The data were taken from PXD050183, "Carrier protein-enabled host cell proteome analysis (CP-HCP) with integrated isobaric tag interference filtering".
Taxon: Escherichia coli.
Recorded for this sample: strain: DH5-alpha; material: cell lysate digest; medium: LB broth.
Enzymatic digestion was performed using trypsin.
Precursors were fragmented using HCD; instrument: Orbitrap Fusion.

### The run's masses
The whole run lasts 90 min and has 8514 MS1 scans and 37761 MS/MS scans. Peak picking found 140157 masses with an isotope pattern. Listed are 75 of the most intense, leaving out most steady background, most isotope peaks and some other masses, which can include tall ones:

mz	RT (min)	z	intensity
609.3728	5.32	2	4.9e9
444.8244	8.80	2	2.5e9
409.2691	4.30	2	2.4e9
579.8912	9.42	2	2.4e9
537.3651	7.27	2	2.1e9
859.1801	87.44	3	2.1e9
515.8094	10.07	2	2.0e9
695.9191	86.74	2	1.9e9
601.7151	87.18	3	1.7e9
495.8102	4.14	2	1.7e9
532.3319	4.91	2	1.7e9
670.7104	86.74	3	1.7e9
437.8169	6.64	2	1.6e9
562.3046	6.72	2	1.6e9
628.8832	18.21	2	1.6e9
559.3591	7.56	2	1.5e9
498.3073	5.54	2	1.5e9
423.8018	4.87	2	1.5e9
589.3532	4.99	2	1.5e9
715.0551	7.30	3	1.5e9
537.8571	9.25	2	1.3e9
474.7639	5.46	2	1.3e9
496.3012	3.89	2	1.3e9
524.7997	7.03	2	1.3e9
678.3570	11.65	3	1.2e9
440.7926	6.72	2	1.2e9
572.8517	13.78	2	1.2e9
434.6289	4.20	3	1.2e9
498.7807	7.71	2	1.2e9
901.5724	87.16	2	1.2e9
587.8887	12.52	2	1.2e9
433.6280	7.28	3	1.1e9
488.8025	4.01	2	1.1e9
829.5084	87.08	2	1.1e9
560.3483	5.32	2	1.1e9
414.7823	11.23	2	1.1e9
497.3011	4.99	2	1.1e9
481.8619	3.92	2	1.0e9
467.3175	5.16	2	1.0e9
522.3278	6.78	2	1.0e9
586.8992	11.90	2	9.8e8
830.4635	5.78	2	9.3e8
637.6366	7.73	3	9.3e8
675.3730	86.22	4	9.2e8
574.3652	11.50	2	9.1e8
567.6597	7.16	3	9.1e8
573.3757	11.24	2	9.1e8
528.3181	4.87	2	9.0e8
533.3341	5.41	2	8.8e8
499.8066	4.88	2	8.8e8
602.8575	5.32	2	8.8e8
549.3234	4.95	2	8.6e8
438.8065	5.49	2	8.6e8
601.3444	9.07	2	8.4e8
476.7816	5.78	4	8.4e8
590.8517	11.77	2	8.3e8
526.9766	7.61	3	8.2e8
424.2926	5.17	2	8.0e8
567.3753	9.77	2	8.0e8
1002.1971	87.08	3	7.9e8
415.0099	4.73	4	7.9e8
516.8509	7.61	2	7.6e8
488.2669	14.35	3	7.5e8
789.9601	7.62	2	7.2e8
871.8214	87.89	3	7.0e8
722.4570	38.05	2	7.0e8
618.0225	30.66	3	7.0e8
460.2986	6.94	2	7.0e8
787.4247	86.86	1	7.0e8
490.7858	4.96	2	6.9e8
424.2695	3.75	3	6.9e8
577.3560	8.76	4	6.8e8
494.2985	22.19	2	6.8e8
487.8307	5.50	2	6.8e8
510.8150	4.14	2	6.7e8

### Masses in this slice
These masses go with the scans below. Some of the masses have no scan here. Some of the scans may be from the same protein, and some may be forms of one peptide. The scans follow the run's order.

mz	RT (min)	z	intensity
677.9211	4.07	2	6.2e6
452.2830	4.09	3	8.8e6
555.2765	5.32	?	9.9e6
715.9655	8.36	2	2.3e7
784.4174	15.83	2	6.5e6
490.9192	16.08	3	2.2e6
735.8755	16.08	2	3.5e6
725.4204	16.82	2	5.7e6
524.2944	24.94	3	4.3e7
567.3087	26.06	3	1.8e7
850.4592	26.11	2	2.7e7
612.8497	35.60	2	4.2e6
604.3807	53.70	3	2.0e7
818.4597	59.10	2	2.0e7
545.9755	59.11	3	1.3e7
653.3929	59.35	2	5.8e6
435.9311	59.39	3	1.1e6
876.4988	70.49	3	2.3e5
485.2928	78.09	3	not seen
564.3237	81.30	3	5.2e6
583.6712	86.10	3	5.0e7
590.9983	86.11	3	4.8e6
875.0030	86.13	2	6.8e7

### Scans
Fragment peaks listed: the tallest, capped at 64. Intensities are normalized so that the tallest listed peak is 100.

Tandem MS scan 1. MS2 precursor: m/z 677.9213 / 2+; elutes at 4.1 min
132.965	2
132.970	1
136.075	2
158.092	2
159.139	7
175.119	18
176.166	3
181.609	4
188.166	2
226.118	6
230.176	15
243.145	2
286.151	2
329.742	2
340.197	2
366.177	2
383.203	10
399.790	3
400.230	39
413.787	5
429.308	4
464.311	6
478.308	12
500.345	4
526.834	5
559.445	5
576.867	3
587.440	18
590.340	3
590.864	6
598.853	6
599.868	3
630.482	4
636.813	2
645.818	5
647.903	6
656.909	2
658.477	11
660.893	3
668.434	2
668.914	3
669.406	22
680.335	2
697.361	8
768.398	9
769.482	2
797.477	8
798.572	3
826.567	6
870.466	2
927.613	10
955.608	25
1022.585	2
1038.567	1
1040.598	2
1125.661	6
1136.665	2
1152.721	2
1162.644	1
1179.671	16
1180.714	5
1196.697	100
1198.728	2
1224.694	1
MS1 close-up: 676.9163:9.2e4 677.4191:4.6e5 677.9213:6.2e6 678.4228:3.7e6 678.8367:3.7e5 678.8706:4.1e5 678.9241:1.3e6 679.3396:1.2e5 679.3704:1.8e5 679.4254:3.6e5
Best match: [+229.1629]-K[+229.1629]APAEPQR
Probability correct: 0.98
Peaks accounted for: 175.119 -> y(1)+, 400.230 -> y(3)+, 697.361 -> y(6)+, 768.398 -> y(7)+, 587.440 -> b(1)+, 658.477 -> b(2)+, 826.567 -> b(4)+, 413.787 -> b(4)++, 955.608 -> b(5)+, 478.308 -> b(5)++, 526.834 -> b(6)++, 1180.714 -> b(7)+, 590.864 -> b(7)++, 158.092 -> y(1)-NH3+, 286.151 -> y(2)-NH3+, 383.203 -> y(3)-NH3+, 680.335 -> y(6)-NH3+, 559.445 -> a(1)+, 630.482 -> a(2)+, 798.572 -> a(4)+, 927.613 -> a(5)+, 1152.721 -> a(7)+, 668.914 -> p-H2O++, 669.406 -> p-NH3++

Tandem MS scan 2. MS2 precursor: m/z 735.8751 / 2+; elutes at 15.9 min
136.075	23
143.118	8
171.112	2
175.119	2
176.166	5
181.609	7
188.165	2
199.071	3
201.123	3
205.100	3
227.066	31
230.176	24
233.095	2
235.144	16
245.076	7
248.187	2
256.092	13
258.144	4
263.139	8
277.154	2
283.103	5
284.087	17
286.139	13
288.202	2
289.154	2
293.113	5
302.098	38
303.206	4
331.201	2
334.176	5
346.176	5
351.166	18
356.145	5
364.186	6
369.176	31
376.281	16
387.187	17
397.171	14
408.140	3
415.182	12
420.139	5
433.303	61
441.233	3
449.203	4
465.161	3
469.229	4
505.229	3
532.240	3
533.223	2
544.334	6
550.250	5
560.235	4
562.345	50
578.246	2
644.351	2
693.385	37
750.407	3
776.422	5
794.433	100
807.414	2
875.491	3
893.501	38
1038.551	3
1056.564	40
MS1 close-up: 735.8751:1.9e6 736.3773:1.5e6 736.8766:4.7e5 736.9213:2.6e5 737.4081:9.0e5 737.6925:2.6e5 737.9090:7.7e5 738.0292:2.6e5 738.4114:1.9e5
Best match: EDGIYVTMEGK[+229.1629]
Probability correct: 0.99
Peaks accounted for: 376.281 -> y(1)+, 433.303 -> y(2)+, 562.345 -> y(3)+, 693.385 -> y(4)+, 794.433 -> y(5)+, 893.501 -> y(6)+, 1056.564 -> y(7)+, 245.076 -> b(2)+, 302.098 -> b(3)+, 415.182 -> b(4)+, 578.246 -> b(5)+, 544.334 -> y(3)-H2O+, 776.422 -> y(5)-H2O+, 875.491 -> y(6)-H2O+, 1038.551 -> y(7)-H2O+, 227.066 -> b(2)-H2O+, 284.087 -> b(3)-H2O+, 397.171 -> b(4)-H2O+, 560.235 -> b(5)-H2O+, 387.187 -> a(4)+, 550.250 -> a(5)+, 143.118 -> GI-CO internal, 171.112 -> GI internal, 201.123 -> VT internal, 205.100 -> TM-CO internal, 233.095 -> TM internal, 235.144 -> YV-CO internal, 263.139 -> YV internal, 277.154 -> IY internal, 286.139 -> DGI internal, 334.176 -> GIY internal, 346.176 -> YVT-H2O internal, 364.186 -> YVT internal, 449.203 -> DGIY internal, 136.075 -> immonium Y

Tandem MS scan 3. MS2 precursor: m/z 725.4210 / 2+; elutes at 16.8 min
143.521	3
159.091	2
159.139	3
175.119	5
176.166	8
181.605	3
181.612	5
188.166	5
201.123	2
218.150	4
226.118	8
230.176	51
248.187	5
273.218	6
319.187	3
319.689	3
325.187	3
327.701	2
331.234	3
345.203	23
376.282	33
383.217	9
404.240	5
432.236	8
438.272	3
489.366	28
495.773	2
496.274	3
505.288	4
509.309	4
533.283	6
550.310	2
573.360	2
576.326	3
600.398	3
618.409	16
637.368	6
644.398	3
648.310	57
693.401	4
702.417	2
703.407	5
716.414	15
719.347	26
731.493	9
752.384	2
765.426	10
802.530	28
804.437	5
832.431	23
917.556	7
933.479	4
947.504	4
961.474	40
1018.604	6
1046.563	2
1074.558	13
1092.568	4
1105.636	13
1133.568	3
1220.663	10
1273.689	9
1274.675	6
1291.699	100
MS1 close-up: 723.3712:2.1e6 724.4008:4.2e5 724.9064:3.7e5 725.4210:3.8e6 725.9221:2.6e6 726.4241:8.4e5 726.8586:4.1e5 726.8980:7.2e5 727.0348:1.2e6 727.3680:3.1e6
Best match: [+229.1629]-DSTDALELK[+229.1629]
Probability correct: 0.99
Peaks accounted for: 376.282 -> y(1)+, 489.366 -> y(2)+, 618.409 -> y(3)+, 731.493 -> y(4)+, 802.530 -> y(5)+, 917.556 -> y(6)+, 1018.604 -> y(7)+, 1105.636 -> y(8)+, 345.203 -> b(1)+, 432.236 -> b(2)+, 533.283 -> b(3)+, 648.310 -> b(4)+, 719.347 -> b(5)+, 832.431 -> b(6)+, 961.474 -> b(7)+, 1074.558 -> b(8)+, 600.398 -> y(3)-H2O+, 404.240 -> a(2)+, 505.288 -> a(3)+, 804.437 -> a(6)+, 933.479 -> a(7)+, 1046.563 -> a(8)+, 716.414 -> p-H2O++

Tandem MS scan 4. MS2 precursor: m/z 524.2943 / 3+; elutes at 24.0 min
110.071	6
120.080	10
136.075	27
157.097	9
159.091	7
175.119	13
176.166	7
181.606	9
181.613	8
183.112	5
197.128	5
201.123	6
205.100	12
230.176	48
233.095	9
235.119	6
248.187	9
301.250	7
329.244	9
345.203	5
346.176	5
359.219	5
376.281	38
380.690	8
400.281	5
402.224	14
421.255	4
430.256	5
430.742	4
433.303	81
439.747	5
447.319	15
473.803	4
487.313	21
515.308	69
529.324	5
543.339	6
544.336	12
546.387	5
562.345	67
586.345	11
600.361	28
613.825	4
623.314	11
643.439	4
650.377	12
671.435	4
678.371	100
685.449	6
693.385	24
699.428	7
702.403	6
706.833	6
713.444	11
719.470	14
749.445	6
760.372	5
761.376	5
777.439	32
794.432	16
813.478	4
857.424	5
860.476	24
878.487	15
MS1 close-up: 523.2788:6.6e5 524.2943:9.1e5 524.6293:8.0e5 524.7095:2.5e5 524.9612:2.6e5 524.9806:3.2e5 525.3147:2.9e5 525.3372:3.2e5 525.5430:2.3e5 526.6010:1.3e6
Against scan 2, this peptide measures about 100.13 Da heavier. The peaks in common include that scan's y(1)+, y(2)+, y(3)+, y(4)+ and y(5)+. Shifted by that mass: scan 2's b(2)+ to 345.203 (b(1)+ here), b(3)+ to 402.224 (b(2)+ here), b(4)+ to 515.308 (b(3)+ here), b(5)+ to 678.371 (b(4)+ here).
Best match: [+229.1629]-DGIYVTMEGK[+229.1629]
Probability correct: 0.99
Peaks accounted for: 376.281 -> y(1)+, 433.303 -> y(2)+, 562.345 -> y(3)+, 693.385 -> y(4)+, 794.432 -> y(5)+, 345.203 -> b(1)+, 402.224 -> b(2)+, 515.308 -> b(3)+, 678.371 -> b(4)+, 777.439 -> b(5)+, 878.487 -> b(6)+, 544.336 -> y(3)-H2O+, 860.476 -> b(6)-H2O+, 487.313 -> a(3)+, 650.377 -> a(4)+, 749.445 -> a(5)+, 136.075 -> immonium Y

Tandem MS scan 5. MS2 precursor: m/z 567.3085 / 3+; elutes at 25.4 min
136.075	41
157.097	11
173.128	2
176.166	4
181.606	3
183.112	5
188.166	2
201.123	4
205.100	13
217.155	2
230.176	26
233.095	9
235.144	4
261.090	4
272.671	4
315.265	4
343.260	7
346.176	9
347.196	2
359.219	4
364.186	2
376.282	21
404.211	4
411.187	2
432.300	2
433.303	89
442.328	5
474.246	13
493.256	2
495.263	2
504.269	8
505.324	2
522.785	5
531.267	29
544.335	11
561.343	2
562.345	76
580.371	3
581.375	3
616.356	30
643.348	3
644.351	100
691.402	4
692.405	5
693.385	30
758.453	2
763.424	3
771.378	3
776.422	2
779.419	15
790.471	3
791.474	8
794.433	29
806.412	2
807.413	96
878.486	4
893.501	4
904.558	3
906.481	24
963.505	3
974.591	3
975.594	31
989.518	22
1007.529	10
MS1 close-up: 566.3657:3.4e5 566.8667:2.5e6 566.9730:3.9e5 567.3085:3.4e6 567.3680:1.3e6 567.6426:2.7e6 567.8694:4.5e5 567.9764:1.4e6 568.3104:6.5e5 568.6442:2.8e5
Against scan 2, this peptide measures about 229.17 Da heavier. Recurring here: scan 2's y(1)+, y(2)+, y(3)+, y(4)+, y(5)+ and y(6)+. Moved by the same mass: that scan's b(2)+ to 474.246, b(3)+ to 531.267, b(4)+ to 644.351, b(5)+ to 807.413.
Best match: [+229.1629]-EDGIYVTMEGK[+229.1629]
Probability correct: 0.99
Peaks accounted for: 376.282 -> y(1)+, 433.303 -> y(2)+, 217.155 -> y(2)++, 562.345 -> y(3)+, 693.385 -> y(4)+, 347.196 -> y(4)++, 794.433 -> y(5)+, 893.501 -> y(6)+, 359.219 -> b(1)+, 474.246 -> b(2)+, 531.267 -> b(3)+, 644.351 -> b(4)+, 807.413 -> b(5)+, 906.481 -> b(6)+, 1007.529 -> b(7)+, 544.335 -> y(3)-H2O+, 272.671 -> y(3)-H2O++, 776.422 -> y(5)-H2O+, 989.518 -> b(7)-H2O+, 616.356 -> a(4)+, 779.419 -> a(5)+, 878.486 -> a(6)+, 173.128 -> VT-CO internal, 183.112 -> VT-H2O internal, 201.123 -> VT internal, 205.100 -> TM-CO internal, 233.095 -> TM internal, 261.090 -> ME internal, 136.075 -> immonium Y

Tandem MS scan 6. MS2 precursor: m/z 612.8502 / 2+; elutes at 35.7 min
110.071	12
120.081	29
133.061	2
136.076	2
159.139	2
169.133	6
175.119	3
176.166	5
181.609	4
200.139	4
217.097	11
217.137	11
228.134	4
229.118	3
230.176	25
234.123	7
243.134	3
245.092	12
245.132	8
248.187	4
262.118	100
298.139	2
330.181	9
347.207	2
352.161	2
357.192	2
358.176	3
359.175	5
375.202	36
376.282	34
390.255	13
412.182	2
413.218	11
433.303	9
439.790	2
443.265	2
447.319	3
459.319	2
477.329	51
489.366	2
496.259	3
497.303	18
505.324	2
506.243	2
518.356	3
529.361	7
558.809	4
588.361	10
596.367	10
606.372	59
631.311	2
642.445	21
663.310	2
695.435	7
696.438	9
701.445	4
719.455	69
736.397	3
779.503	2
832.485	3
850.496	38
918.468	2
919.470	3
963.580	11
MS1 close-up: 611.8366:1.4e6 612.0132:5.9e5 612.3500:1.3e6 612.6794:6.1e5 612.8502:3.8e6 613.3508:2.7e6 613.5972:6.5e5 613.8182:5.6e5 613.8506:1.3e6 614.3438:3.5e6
Best match: FNLMLETK[+229.1629]
Probability correct: 0.99
Peaks accounted for: 376.282 -> y(1)+, 477.329 -> y(2)+, 606.372 -> y(3)+, 719.455 -> y(4)+, 850.496 -> y(5)+, 963.580 -> y(6)+, 262.118 -> b(2)+, 375.202 -> b(3)+, 506.243 -> b(4)+, 459.319 -> y(2)-H2O+, 588.361 -> y(3)-H2O+, 701.445 -> y(4)-H2O+, 832.485 -> y(5)-H2O+, 245.092 -> b(2)-NH3+, 357.192 -> b(3)-H2O+, 358.176 -> b(3)-NH3+, 234.123 -> a(2)+, 347.207 -> a(3)+, 200.139 -> NL-CO internal, 217.137 -> LM-CO internal, 228.134 -> NL internal, 243.134 -> LE internal, 245.132 -> LM internal, 359.175 -> NLM internal, 120.081 -> immonium F

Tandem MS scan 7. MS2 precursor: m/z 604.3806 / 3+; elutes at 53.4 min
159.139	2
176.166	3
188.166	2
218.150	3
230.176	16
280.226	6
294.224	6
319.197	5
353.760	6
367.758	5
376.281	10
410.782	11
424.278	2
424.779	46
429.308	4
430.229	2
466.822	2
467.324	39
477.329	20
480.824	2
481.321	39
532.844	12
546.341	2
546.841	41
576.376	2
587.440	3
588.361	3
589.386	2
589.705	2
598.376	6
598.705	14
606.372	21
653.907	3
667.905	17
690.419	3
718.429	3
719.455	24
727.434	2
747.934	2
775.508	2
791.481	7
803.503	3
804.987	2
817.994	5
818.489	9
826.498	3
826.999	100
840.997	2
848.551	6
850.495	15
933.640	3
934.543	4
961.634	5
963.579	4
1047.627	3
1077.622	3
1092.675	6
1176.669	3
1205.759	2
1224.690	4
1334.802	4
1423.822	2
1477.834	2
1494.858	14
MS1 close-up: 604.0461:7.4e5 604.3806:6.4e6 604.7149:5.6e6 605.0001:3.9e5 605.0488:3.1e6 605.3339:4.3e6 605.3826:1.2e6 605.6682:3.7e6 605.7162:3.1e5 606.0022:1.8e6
Compared with scan 6, the neutral mass is about 586.43 Da heavier. Shared peaks include that scan's y(1)+, y(2)+, y(3)+, y(4)+, y(5)+ and y(6)+. Moved by the same mass: that scan's b(2)+ to 848.551 (b(3)+ here), b(3)+ to 961.634 (b(4)+ here), b(4)+ to 1092.675 (b(5)+ here).
Best match: [+229.1629]-K[+229.1629]FNLMLETK[+229.1629]
Probability correct: 0.99
Peaks accounted for: 376.281 -> y(1)+, 477.329 -> y(2)+, 606.372 -> y(3)+, 719.455 -> y(4)+, 850.495 -> y(5)+, 963.579 -> y(6)+, 1077.622 -> y(7)+, 1224.690 -> y(8)+, 587.440 -> b(1)+, 294.224 -> b(1)++, 367.758 -> b(2)++, 848.551 -> b(3)+, 424.779 -> b(3)++, 961.634 -> b(4)+, 481.321 -> b(4)++, 1092.675 -> b(5)+, 546.841 -> b(5)++, 1205.759 -> b(6)+, 1334.802 -> b(7)+, 667.905 -> b(7)++, 718.429 -> b(8)++, 588.361 -> y(3)-H2O+, 933.640 -> a(4)+, 598.376 -> p-H2O+++, 598.705 -> p-NH3+++

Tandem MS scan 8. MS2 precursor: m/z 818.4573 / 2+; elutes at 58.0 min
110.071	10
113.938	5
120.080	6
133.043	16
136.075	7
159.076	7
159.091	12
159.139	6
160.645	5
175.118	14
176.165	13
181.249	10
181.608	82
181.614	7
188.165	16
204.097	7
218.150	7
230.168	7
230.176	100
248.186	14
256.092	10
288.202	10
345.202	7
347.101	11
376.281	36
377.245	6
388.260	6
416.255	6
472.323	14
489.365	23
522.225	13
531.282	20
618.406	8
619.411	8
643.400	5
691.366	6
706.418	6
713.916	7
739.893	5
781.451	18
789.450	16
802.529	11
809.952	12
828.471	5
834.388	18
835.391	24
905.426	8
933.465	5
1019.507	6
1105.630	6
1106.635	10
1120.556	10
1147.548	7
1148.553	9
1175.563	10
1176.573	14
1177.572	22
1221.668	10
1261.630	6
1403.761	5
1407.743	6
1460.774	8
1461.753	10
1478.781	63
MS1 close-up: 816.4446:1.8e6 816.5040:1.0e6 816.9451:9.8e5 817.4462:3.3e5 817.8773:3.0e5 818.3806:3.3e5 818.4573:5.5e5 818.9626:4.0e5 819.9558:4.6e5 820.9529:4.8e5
Relative to scan 3, this peptide measures about 186.07 Da heavier. The peaks in common include that scan's y(1)+, y(2)+, y(3)+, y(5)+ and y(8)+. Shifted by that mass: that scan's b(1)+ to 531.282 (b(2)+ here), b(4)+ to 834.388 (b(5)+ here), b(5)+ to 905.426 (b(6)+ here), b(7)+ to 1147.548 (b(8)+ here).
Best match: [+229.1629]-WDSTDALELK[+229.1629]
Probability correct: 0.99
Peaks accounted for: 376.281 -> y(1)+, 489.365 -> y(2)+, 618.406 -> y(3)+, 802.529 -> y(5)+, 1105.630 -> y(8)+, 416.255 -> b(1)+, 531.282 -> b(2)+, 834.388 -> b(5)+, 905.426 -> b(6)+, 1147.548 -> b(8)+, 388.260 -> a(1)+, 809.952 -> p-NH3++, 159.091 -> immonium W, 1148.553 -> b(8)+ isotope

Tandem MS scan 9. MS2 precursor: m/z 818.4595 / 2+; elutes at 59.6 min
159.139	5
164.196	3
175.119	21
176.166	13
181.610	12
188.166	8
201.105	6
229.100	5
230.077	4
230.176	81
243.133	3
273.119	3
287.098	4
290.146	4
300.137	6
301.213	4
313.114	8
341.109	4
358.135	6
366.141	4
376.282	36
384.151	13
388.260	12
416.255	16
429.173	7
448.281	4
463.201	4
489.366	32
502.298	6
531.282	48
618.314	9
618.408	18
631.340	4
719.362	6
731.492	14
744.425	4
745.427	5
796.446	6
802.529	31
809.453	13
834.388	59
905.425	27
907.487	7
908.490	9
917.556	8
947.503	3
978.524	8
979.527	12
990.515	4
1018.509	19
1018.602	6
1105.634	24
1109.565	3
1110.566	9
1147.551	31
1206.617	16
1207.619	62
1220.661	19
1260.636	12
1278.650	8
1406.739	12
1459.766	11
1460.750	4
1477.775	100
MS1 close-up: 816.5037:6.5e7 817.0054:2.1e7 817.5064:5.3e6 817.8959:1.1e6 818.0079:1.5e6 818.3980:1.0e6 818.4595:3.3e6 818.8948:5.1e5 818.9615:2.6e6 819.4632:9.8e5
Same precursor as scan 8, but 2 min later. The peaks in common include scan 8's b(5)+, b(6)+, b(8)+, y(1)+, y(2)+, y(3)+, y(5)+ and y(8)+.
Best match: [+229.1629]-WDSTDALELK[+229.1629]
Probability correct: 0.99
Peaks accounted for: 376.282 -> y(1)+, 489.366 -> y(2)+, 618.408 -> y(3)+, 731.492 -> y(4)+, 802.529 -> y(5)+, 917.556 -> y(6)+, 1018.602 -> y(7)+, 1105.634 -> y(8)+, 1220.661 -> y(9)+, 416.255 -> b(1)+, 531.282 -> b(2)+, 618.314 -> b(3)+, 719.362 -> b(4)+, 834.388 -> b(5)+, 905.425 -> b(6)+, 1018.509 -> b(7)+, 1147.551 -> b(8)+, 1260.636 -> b(9)+, 388.260 -> a(1)+, 990.515 -> a(7)+, 809.453 -> p-H2O++, 243.133 -> LE internal

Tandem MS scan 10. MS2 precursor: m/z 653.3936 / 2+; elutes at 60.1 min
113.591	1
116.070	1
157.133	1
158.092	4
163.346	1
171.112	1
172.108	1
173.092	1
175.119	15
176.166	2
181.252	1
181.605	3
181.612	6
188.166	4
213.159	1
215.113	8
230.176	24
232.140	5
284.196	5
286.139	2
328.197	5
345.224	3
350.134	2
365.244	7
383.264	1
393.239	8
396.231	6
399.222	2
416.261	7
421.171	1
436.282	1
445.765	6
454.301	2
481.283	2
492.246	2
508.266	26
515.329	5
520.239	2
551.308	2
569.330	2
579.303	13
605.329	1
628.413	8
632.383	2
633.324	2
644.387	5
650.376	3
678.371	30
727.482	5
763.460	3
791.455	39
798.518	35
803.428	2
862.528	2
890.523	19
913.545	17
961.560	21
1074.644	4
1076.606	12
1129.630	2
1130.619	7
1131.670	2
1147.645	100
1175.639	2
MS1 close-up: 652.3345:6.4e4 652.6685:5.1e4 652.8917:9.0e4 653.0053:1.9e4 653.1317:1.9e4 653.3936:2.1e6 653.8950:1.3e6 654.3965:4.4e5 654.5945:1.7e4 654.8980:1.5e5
Best match: [+229.1629]-YDAVLVAIGR
Probability correct: 0.99
Peaks accounted for: 175.119 -> y(1)+, 232.140 -> y(2)+, 345.224 -> y(3)+, 416.261 -> y(4)+, 515.329 -> y(5)+, 628.413 -> y(6)+, 727.482 -> y(7)+, 798.518 -> y(8)+, 913.545 -> y(9)+, 393.239 -> b(1)+, 508.266 -> b(2)+, 579.303 -> b(3)+, 678.371 -> b(4)+, 791.455 -> b(5)+, 890.523 -> b(6)+, 961.560 -> b(7)+, 1074.644 -> b(8)+, 1131.670 -> b(9)+, 158.092 -> y(1)-NH3+, 215.113 -> y(2)-NH3+, 328.197 -> y(3)-NH3+, 365.244 -> a(1)+, 551.308 -> a(3)+, 650.376 -> a(4)+, 763.460 -> a(5)+, 862.528 -> a(6)+, 644.387 -> p-H2O++, 171.112 -> AV internal, 213.159 -> VL internal, 284.196 -> AVL internal, 286.139 -> DAV internal, 383.264 -> AVLV internal, 399.222 -> DAVL internal

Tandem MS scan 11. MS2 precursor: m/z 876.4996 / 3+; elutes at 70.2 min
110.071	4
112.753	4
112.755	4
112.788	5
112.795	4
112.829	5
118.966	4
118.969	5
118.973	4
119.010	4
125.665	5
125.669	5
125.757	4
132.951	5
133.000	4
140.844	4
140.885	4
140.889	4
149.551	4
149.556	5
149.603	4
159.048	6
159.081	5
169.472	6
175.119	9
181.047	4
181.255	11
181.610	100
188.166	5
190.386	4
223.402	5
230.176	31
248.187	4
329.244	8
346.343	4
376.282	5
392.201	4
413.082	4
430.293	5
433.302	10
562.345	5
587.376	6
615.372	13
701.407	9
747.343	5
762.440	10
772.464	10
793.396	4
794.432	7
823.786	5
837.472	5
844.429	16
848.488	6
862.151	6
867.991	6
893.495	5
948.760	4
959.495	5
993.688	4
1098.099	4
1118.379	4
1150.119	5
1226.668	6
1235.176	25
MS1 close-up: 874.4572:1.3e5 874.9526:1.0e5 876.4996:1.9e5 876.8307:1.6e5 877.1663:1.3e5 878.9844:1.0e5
Compared with scan 5, this peptide measures about 927.57 Da heavier. Shared peaks include that scan's y(1)+, y(2)+, y(3)+, y(5)+ and y(6)+.
Best match: [+229.1629]-VTAVEAK[+229.1629]EDGIYVTMEGK[+229.1629]
Probability correct: 0.90
Peaks accounted for: 376.282 -> y(1)+, 433.302 -> y(2)+, 562.345 -> y(3)+, 794.432 -> y(5)+, 893.495 -> y(6)+, 1226.668 -> y(9)+, 1150.119 -> y(17)++, 329.244 -> b(1)+, 430.293 -> b(2)+, 701.407 -> b(9)++, 867.991 -> b(12)++, 1098.099 -> b(16)++

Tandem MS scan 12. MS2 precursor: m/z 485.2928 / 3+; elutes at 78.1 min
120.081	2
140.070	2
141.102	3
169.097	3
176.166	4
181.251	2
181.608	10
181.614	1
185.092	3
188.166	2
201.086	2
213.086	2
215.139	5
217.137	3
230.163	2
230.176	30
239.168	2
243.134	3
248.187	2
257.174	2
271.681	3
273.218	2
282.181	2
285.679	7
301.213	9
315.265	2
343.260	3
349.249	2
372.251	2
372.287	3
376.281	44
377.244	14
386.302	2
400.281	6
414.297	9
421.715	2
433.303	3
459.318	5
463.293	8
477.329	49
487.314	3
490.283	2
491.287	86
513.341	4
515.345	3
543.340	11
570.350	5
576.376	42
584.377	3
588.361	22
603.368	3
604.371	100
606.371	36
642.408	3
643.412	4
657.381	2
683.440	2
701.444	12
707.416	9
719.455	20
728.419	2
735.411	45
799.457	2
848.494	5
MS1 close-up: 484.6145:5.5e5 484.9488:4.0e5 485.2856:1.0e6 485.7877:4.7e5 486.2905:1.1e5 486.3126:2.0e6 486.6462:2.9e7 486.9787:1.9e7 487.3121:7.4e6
Compared with scan 6, this peptide measures about 229.17 Da heavier. Recurring here: scan 6's y(1)+, y(2)+, y(3)+ and y(4)+. Shifted by that mass: that scan's b(2)+ to 491.287, b(3)+ to 604.371, b(4)+ to 735.411.
Best match: [+229.1629]-FNLMLETK[+229.1629]
Probability correct: 0.99
Peaks accounted for: 376.281 -> y(1)+, 477.329 -> y(2)+, 239.168 -> y(2)++, 606.371 -> y(3)+, 719.455 -> y(4)+, 377.244 -> b(1)+, 491.287 -> b(2)+, 604.371 -> b(3)+, 735.411 -> b(4)+, 848.494 -> b(5)+, 459.318 -> y(2)-H2O+, 230.163 -> y(2)-H2O++, 588.361 -> y(3)-H2O+, 701.444 -> y(4)-H2O+, 349.249 -> a(1)+, 463.293 -> a(2)+, 576.376 -> a(3)+, 707.416 -> a(4)+, 120.081 -> immonium F

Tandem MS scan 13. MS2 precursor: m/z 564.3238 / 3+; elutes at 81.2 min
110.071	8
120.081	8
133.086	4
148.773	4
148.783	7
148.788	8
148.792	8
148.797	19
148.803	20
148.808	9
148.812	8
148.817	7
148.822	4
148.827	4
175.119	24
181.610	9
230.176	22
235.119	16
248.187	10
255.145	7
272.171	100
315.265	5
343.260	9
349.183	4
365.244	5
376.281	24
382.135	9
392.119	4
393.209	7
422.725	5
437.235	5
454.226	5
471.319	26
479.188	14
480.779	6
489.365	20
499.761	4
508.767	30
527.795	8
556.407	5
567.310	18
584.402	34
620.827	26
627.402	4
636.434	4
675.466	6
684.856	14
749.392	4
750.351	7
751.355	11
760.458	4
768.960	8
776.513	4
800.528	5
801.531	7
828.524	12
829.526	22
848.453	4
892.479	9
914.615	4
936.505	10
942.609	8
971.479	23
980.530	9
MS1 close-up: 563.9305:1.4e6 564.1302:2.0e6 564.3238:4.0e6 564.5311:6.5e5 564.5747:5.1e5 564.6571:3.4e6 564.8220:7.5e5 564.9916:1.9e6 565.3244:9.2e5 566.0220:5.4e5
Best match: [+229.1629]-IQLPFIPHEDPR
Probability correct: 0.99
Peaks accounted for: 175.119 -> y(1)+, 272.171 -> y(2)+, 750.351 -> y(6)+, 343.260 -> b(1)+, 471.319 -> b(2)+, 584.402 -> b(3)+, 828.524 -> b(5)+, 255.145 -> y(2)-NH3+, 315.265 -> a(1)+, 556.407 -> a(3)+, 800.528 -> a(5)+, 382.135 -> HED internal, 479.188 -> PHED internal, 110.071 -> immonium H, 120.081 -> immonium F

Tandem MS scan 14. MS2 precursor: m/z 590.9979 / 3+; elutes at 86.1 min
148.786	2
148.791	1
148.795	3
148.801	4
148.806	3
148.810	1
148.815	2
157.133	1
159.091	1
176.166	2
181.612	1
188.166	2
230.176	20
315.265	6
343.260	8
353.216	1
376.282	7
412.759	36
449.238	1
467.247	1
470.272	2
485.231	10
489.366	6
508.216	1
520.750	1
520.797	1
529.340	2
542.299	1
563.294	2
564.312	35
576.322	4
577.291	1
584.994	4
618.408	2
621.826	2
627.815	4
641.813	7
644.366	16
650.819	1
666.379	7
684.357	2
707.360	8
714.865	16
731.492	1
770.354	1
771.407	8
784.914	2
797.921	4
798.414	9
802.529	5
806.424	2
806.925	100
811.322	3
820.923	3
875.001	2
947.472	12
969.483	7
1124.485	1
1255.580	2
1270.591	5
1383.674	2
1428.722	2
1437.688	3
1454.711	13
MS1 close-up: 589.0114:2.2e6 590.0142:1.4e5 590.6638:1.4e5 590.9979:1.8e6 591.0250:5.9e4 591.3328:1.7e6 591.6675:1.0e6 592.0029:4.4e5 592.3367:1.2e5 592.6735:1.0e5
Compared with scan 9, this peptide measures about 135.07 Da heavier. Recurring here: that scan's y(1)+, y(2)+, y(3)+, y(4)+ and y(5)+.
Best match: [+229.1629]-IWDSTDALELK[+229.1629] plus a sodium ion in place of a proton (+21.982 Da), site not determined
Probability correct: 0.90
Peaks accounted for: 376.282 -> y(1)+, 489.366 -> y(2)+, 618.408 -> y(3)+, 731.492 -> y(4)+, 802.529 -> y(5)+, 470.272 -> y(6)++, 520.797 -> y(7)++, 564.312 -> y(8)++, 621.826 -> y(9)++, 1428.722 -> y(10)+, 714.865 -> y(10)++, 343.260 -> b(1)+, 529.340 -> b(2)+, 644.366 -> b(3)+, 315.265 -> a(1)+, 584.994 -> p-H2O+++, 159.091 -> immonium W

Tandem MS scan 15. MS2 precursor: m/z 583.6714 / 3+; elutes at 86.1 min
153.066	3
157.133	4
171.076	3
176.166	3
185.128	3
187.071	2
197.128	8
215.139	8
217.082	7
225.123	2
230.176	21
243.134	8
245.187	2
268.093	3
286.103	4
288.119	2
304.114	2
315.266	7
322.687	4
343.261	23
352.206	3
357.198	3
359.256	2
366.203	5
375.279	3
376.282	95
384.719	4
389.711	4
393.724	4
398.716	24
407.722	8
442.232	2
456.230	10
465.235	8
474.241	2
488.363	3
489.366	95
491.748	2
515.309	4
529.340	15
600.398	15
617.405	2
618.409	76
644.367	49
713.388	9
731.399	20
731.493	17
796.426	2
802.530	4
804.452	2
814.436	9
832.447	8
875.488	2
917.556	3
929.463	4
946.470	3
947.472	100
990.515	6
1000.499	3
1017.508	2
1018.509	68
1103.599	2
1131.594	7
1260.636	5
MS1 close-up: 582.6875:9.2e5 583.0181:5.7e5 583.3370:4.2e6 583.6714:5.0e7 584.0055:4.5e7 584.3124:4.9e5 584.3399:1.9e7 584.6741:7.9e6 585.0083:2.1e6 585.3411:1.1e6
Against scan 14, the neutral mass is about 21.98 Da lighter. The peaks in common include scan 14's b(1)+, b(2)+, b(3)+, y(1)+, y(2)+, y(3)+, y(4)+ and y(5)+.
Best match: [+229.1629]-IWDSTDALELK[+229.1629]
Probability correct: 0.99
Peaks accounted for: 376.282 -> y(1)+, 489.366 -> y(2)+, 245.187 -> y(2)++, 618.409 -> y(3)+, 731.493 -> y(4)+, 802.530 -> y(5)+, 917.556 -> y(6)+, 343.261 -> b(1)+, 529.340 -> b(2)+, 644.367 -> b(3)+, 731.399 -> b(4)+, 832.447 -> b(5)+, 947.472 -> b(6)+, 1018.509 -> b(7)+, 1131.594 -> b(8)+, 1260.636 -> b(9)+, 359.256 -> y(1)-NH3+, 600.398 -> y(3)-H2O+, 713.388 -> b(4)-H2O+, 814.436 -> b(5)-H2O+, 929.463 -> b(6)-H2O+, 1000.499 -> b(7)-H2O+, 315.266 -> a(1)+, 804.452 -> a(5)+, 990.515 -> a(7)+, 1103.599 -> a(8)+, 157.133 -> AL-CO internal, 185.128 -> AL internal, 187.071 -> DA internal, 215.139 -> LE-CO internal, 217.082 -> TD internal, 225.123 -> LE-H2O internal, 243.134 -> LE internal, 286.103 -> DST-H2O internal, 288.119 -> TDA internal, 304.114 -> DST internal

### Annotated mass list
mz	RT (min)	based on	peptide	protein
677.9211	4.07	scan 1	[+229.1629]-K[+229.1629]APAEPQR	lpdA
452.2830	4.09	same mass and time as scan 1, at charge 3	[+229.1629]-K[+229.1629]APAEPQR	lpdA
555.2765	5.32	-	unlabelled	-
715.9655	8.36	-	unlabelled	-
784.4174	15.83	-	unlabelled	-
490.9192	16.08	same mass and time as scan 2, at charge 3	EDGIYVTMEGK[+229.1629]	lpdA
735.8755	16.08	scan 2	EDGIYVTMEGK[+229.1629]	lpdA
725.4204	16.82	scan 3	[+229.1629]-DSTDALELK[+229.1629]	lpdA
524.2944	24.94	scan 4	[+229.1629]-DGIYVTMEGK[+229.1629]	lpdA
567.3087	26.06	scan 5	[+229.1629]-EDGIYVTMEGK[+229.1629]	lpdA
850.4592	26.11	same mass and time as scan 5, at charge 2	[+229.1629]-EDGIYVTMEGK[+229.1629]	lpdA
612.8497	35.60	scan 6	FNLMLETK[+229.1629]	lpdA
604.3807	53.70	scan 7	[+229.1629]-K[+229.1629]FNLMLETK[+229.1629]	lpdA
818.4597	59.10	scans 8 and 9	[+229.1629]-WDSTDALELK[+229.1629]	lpdA
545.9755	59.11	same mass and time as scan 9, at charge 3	[+229.1629]-WDSTDALELK[+229.1629]	lpdA
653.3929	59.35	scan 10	[+229.1629]-YDAVLVAIGR	lpdA
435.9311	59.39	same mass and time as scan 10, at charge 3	[+229.1629]-YDAVLVAIGR	lpdA
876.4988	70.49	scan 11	[+229.1629]-VTAVEAK[+229.1629]EDGIYVTMEGK[+229.1629]	lpdA
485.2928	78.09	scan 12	[+229.1629]-FNLMLETK[+229.1629]	lpdA
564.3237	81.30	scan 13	[+229.1629]-IQLPFIPHEDPR	lpdA
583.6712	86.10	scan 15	[+229.1629]-IWDSTDALELK[+229.1629]	lpdA
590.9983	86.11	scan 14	[+229.1629]-IWDSTDALELK[+229.1629] and a sodium ion in place of a proton (+21.982 Da), position not fixed by the fragments	lpdA
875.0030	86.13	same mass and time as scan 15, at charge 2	[+229.1629]-IWDSTDALELK[+229.1629]	lpdA

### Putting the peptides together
- Scans 1, 2, 3, 4, 5, 6, 7, 8, 9, 10, 11, 12, 13, 14 and 15: 11 peptides of Dihydrolipoyl dehydrogenase (lpdA, P0A9P2). These scans cover residues 150-172 and 229-273 of its 474 residues.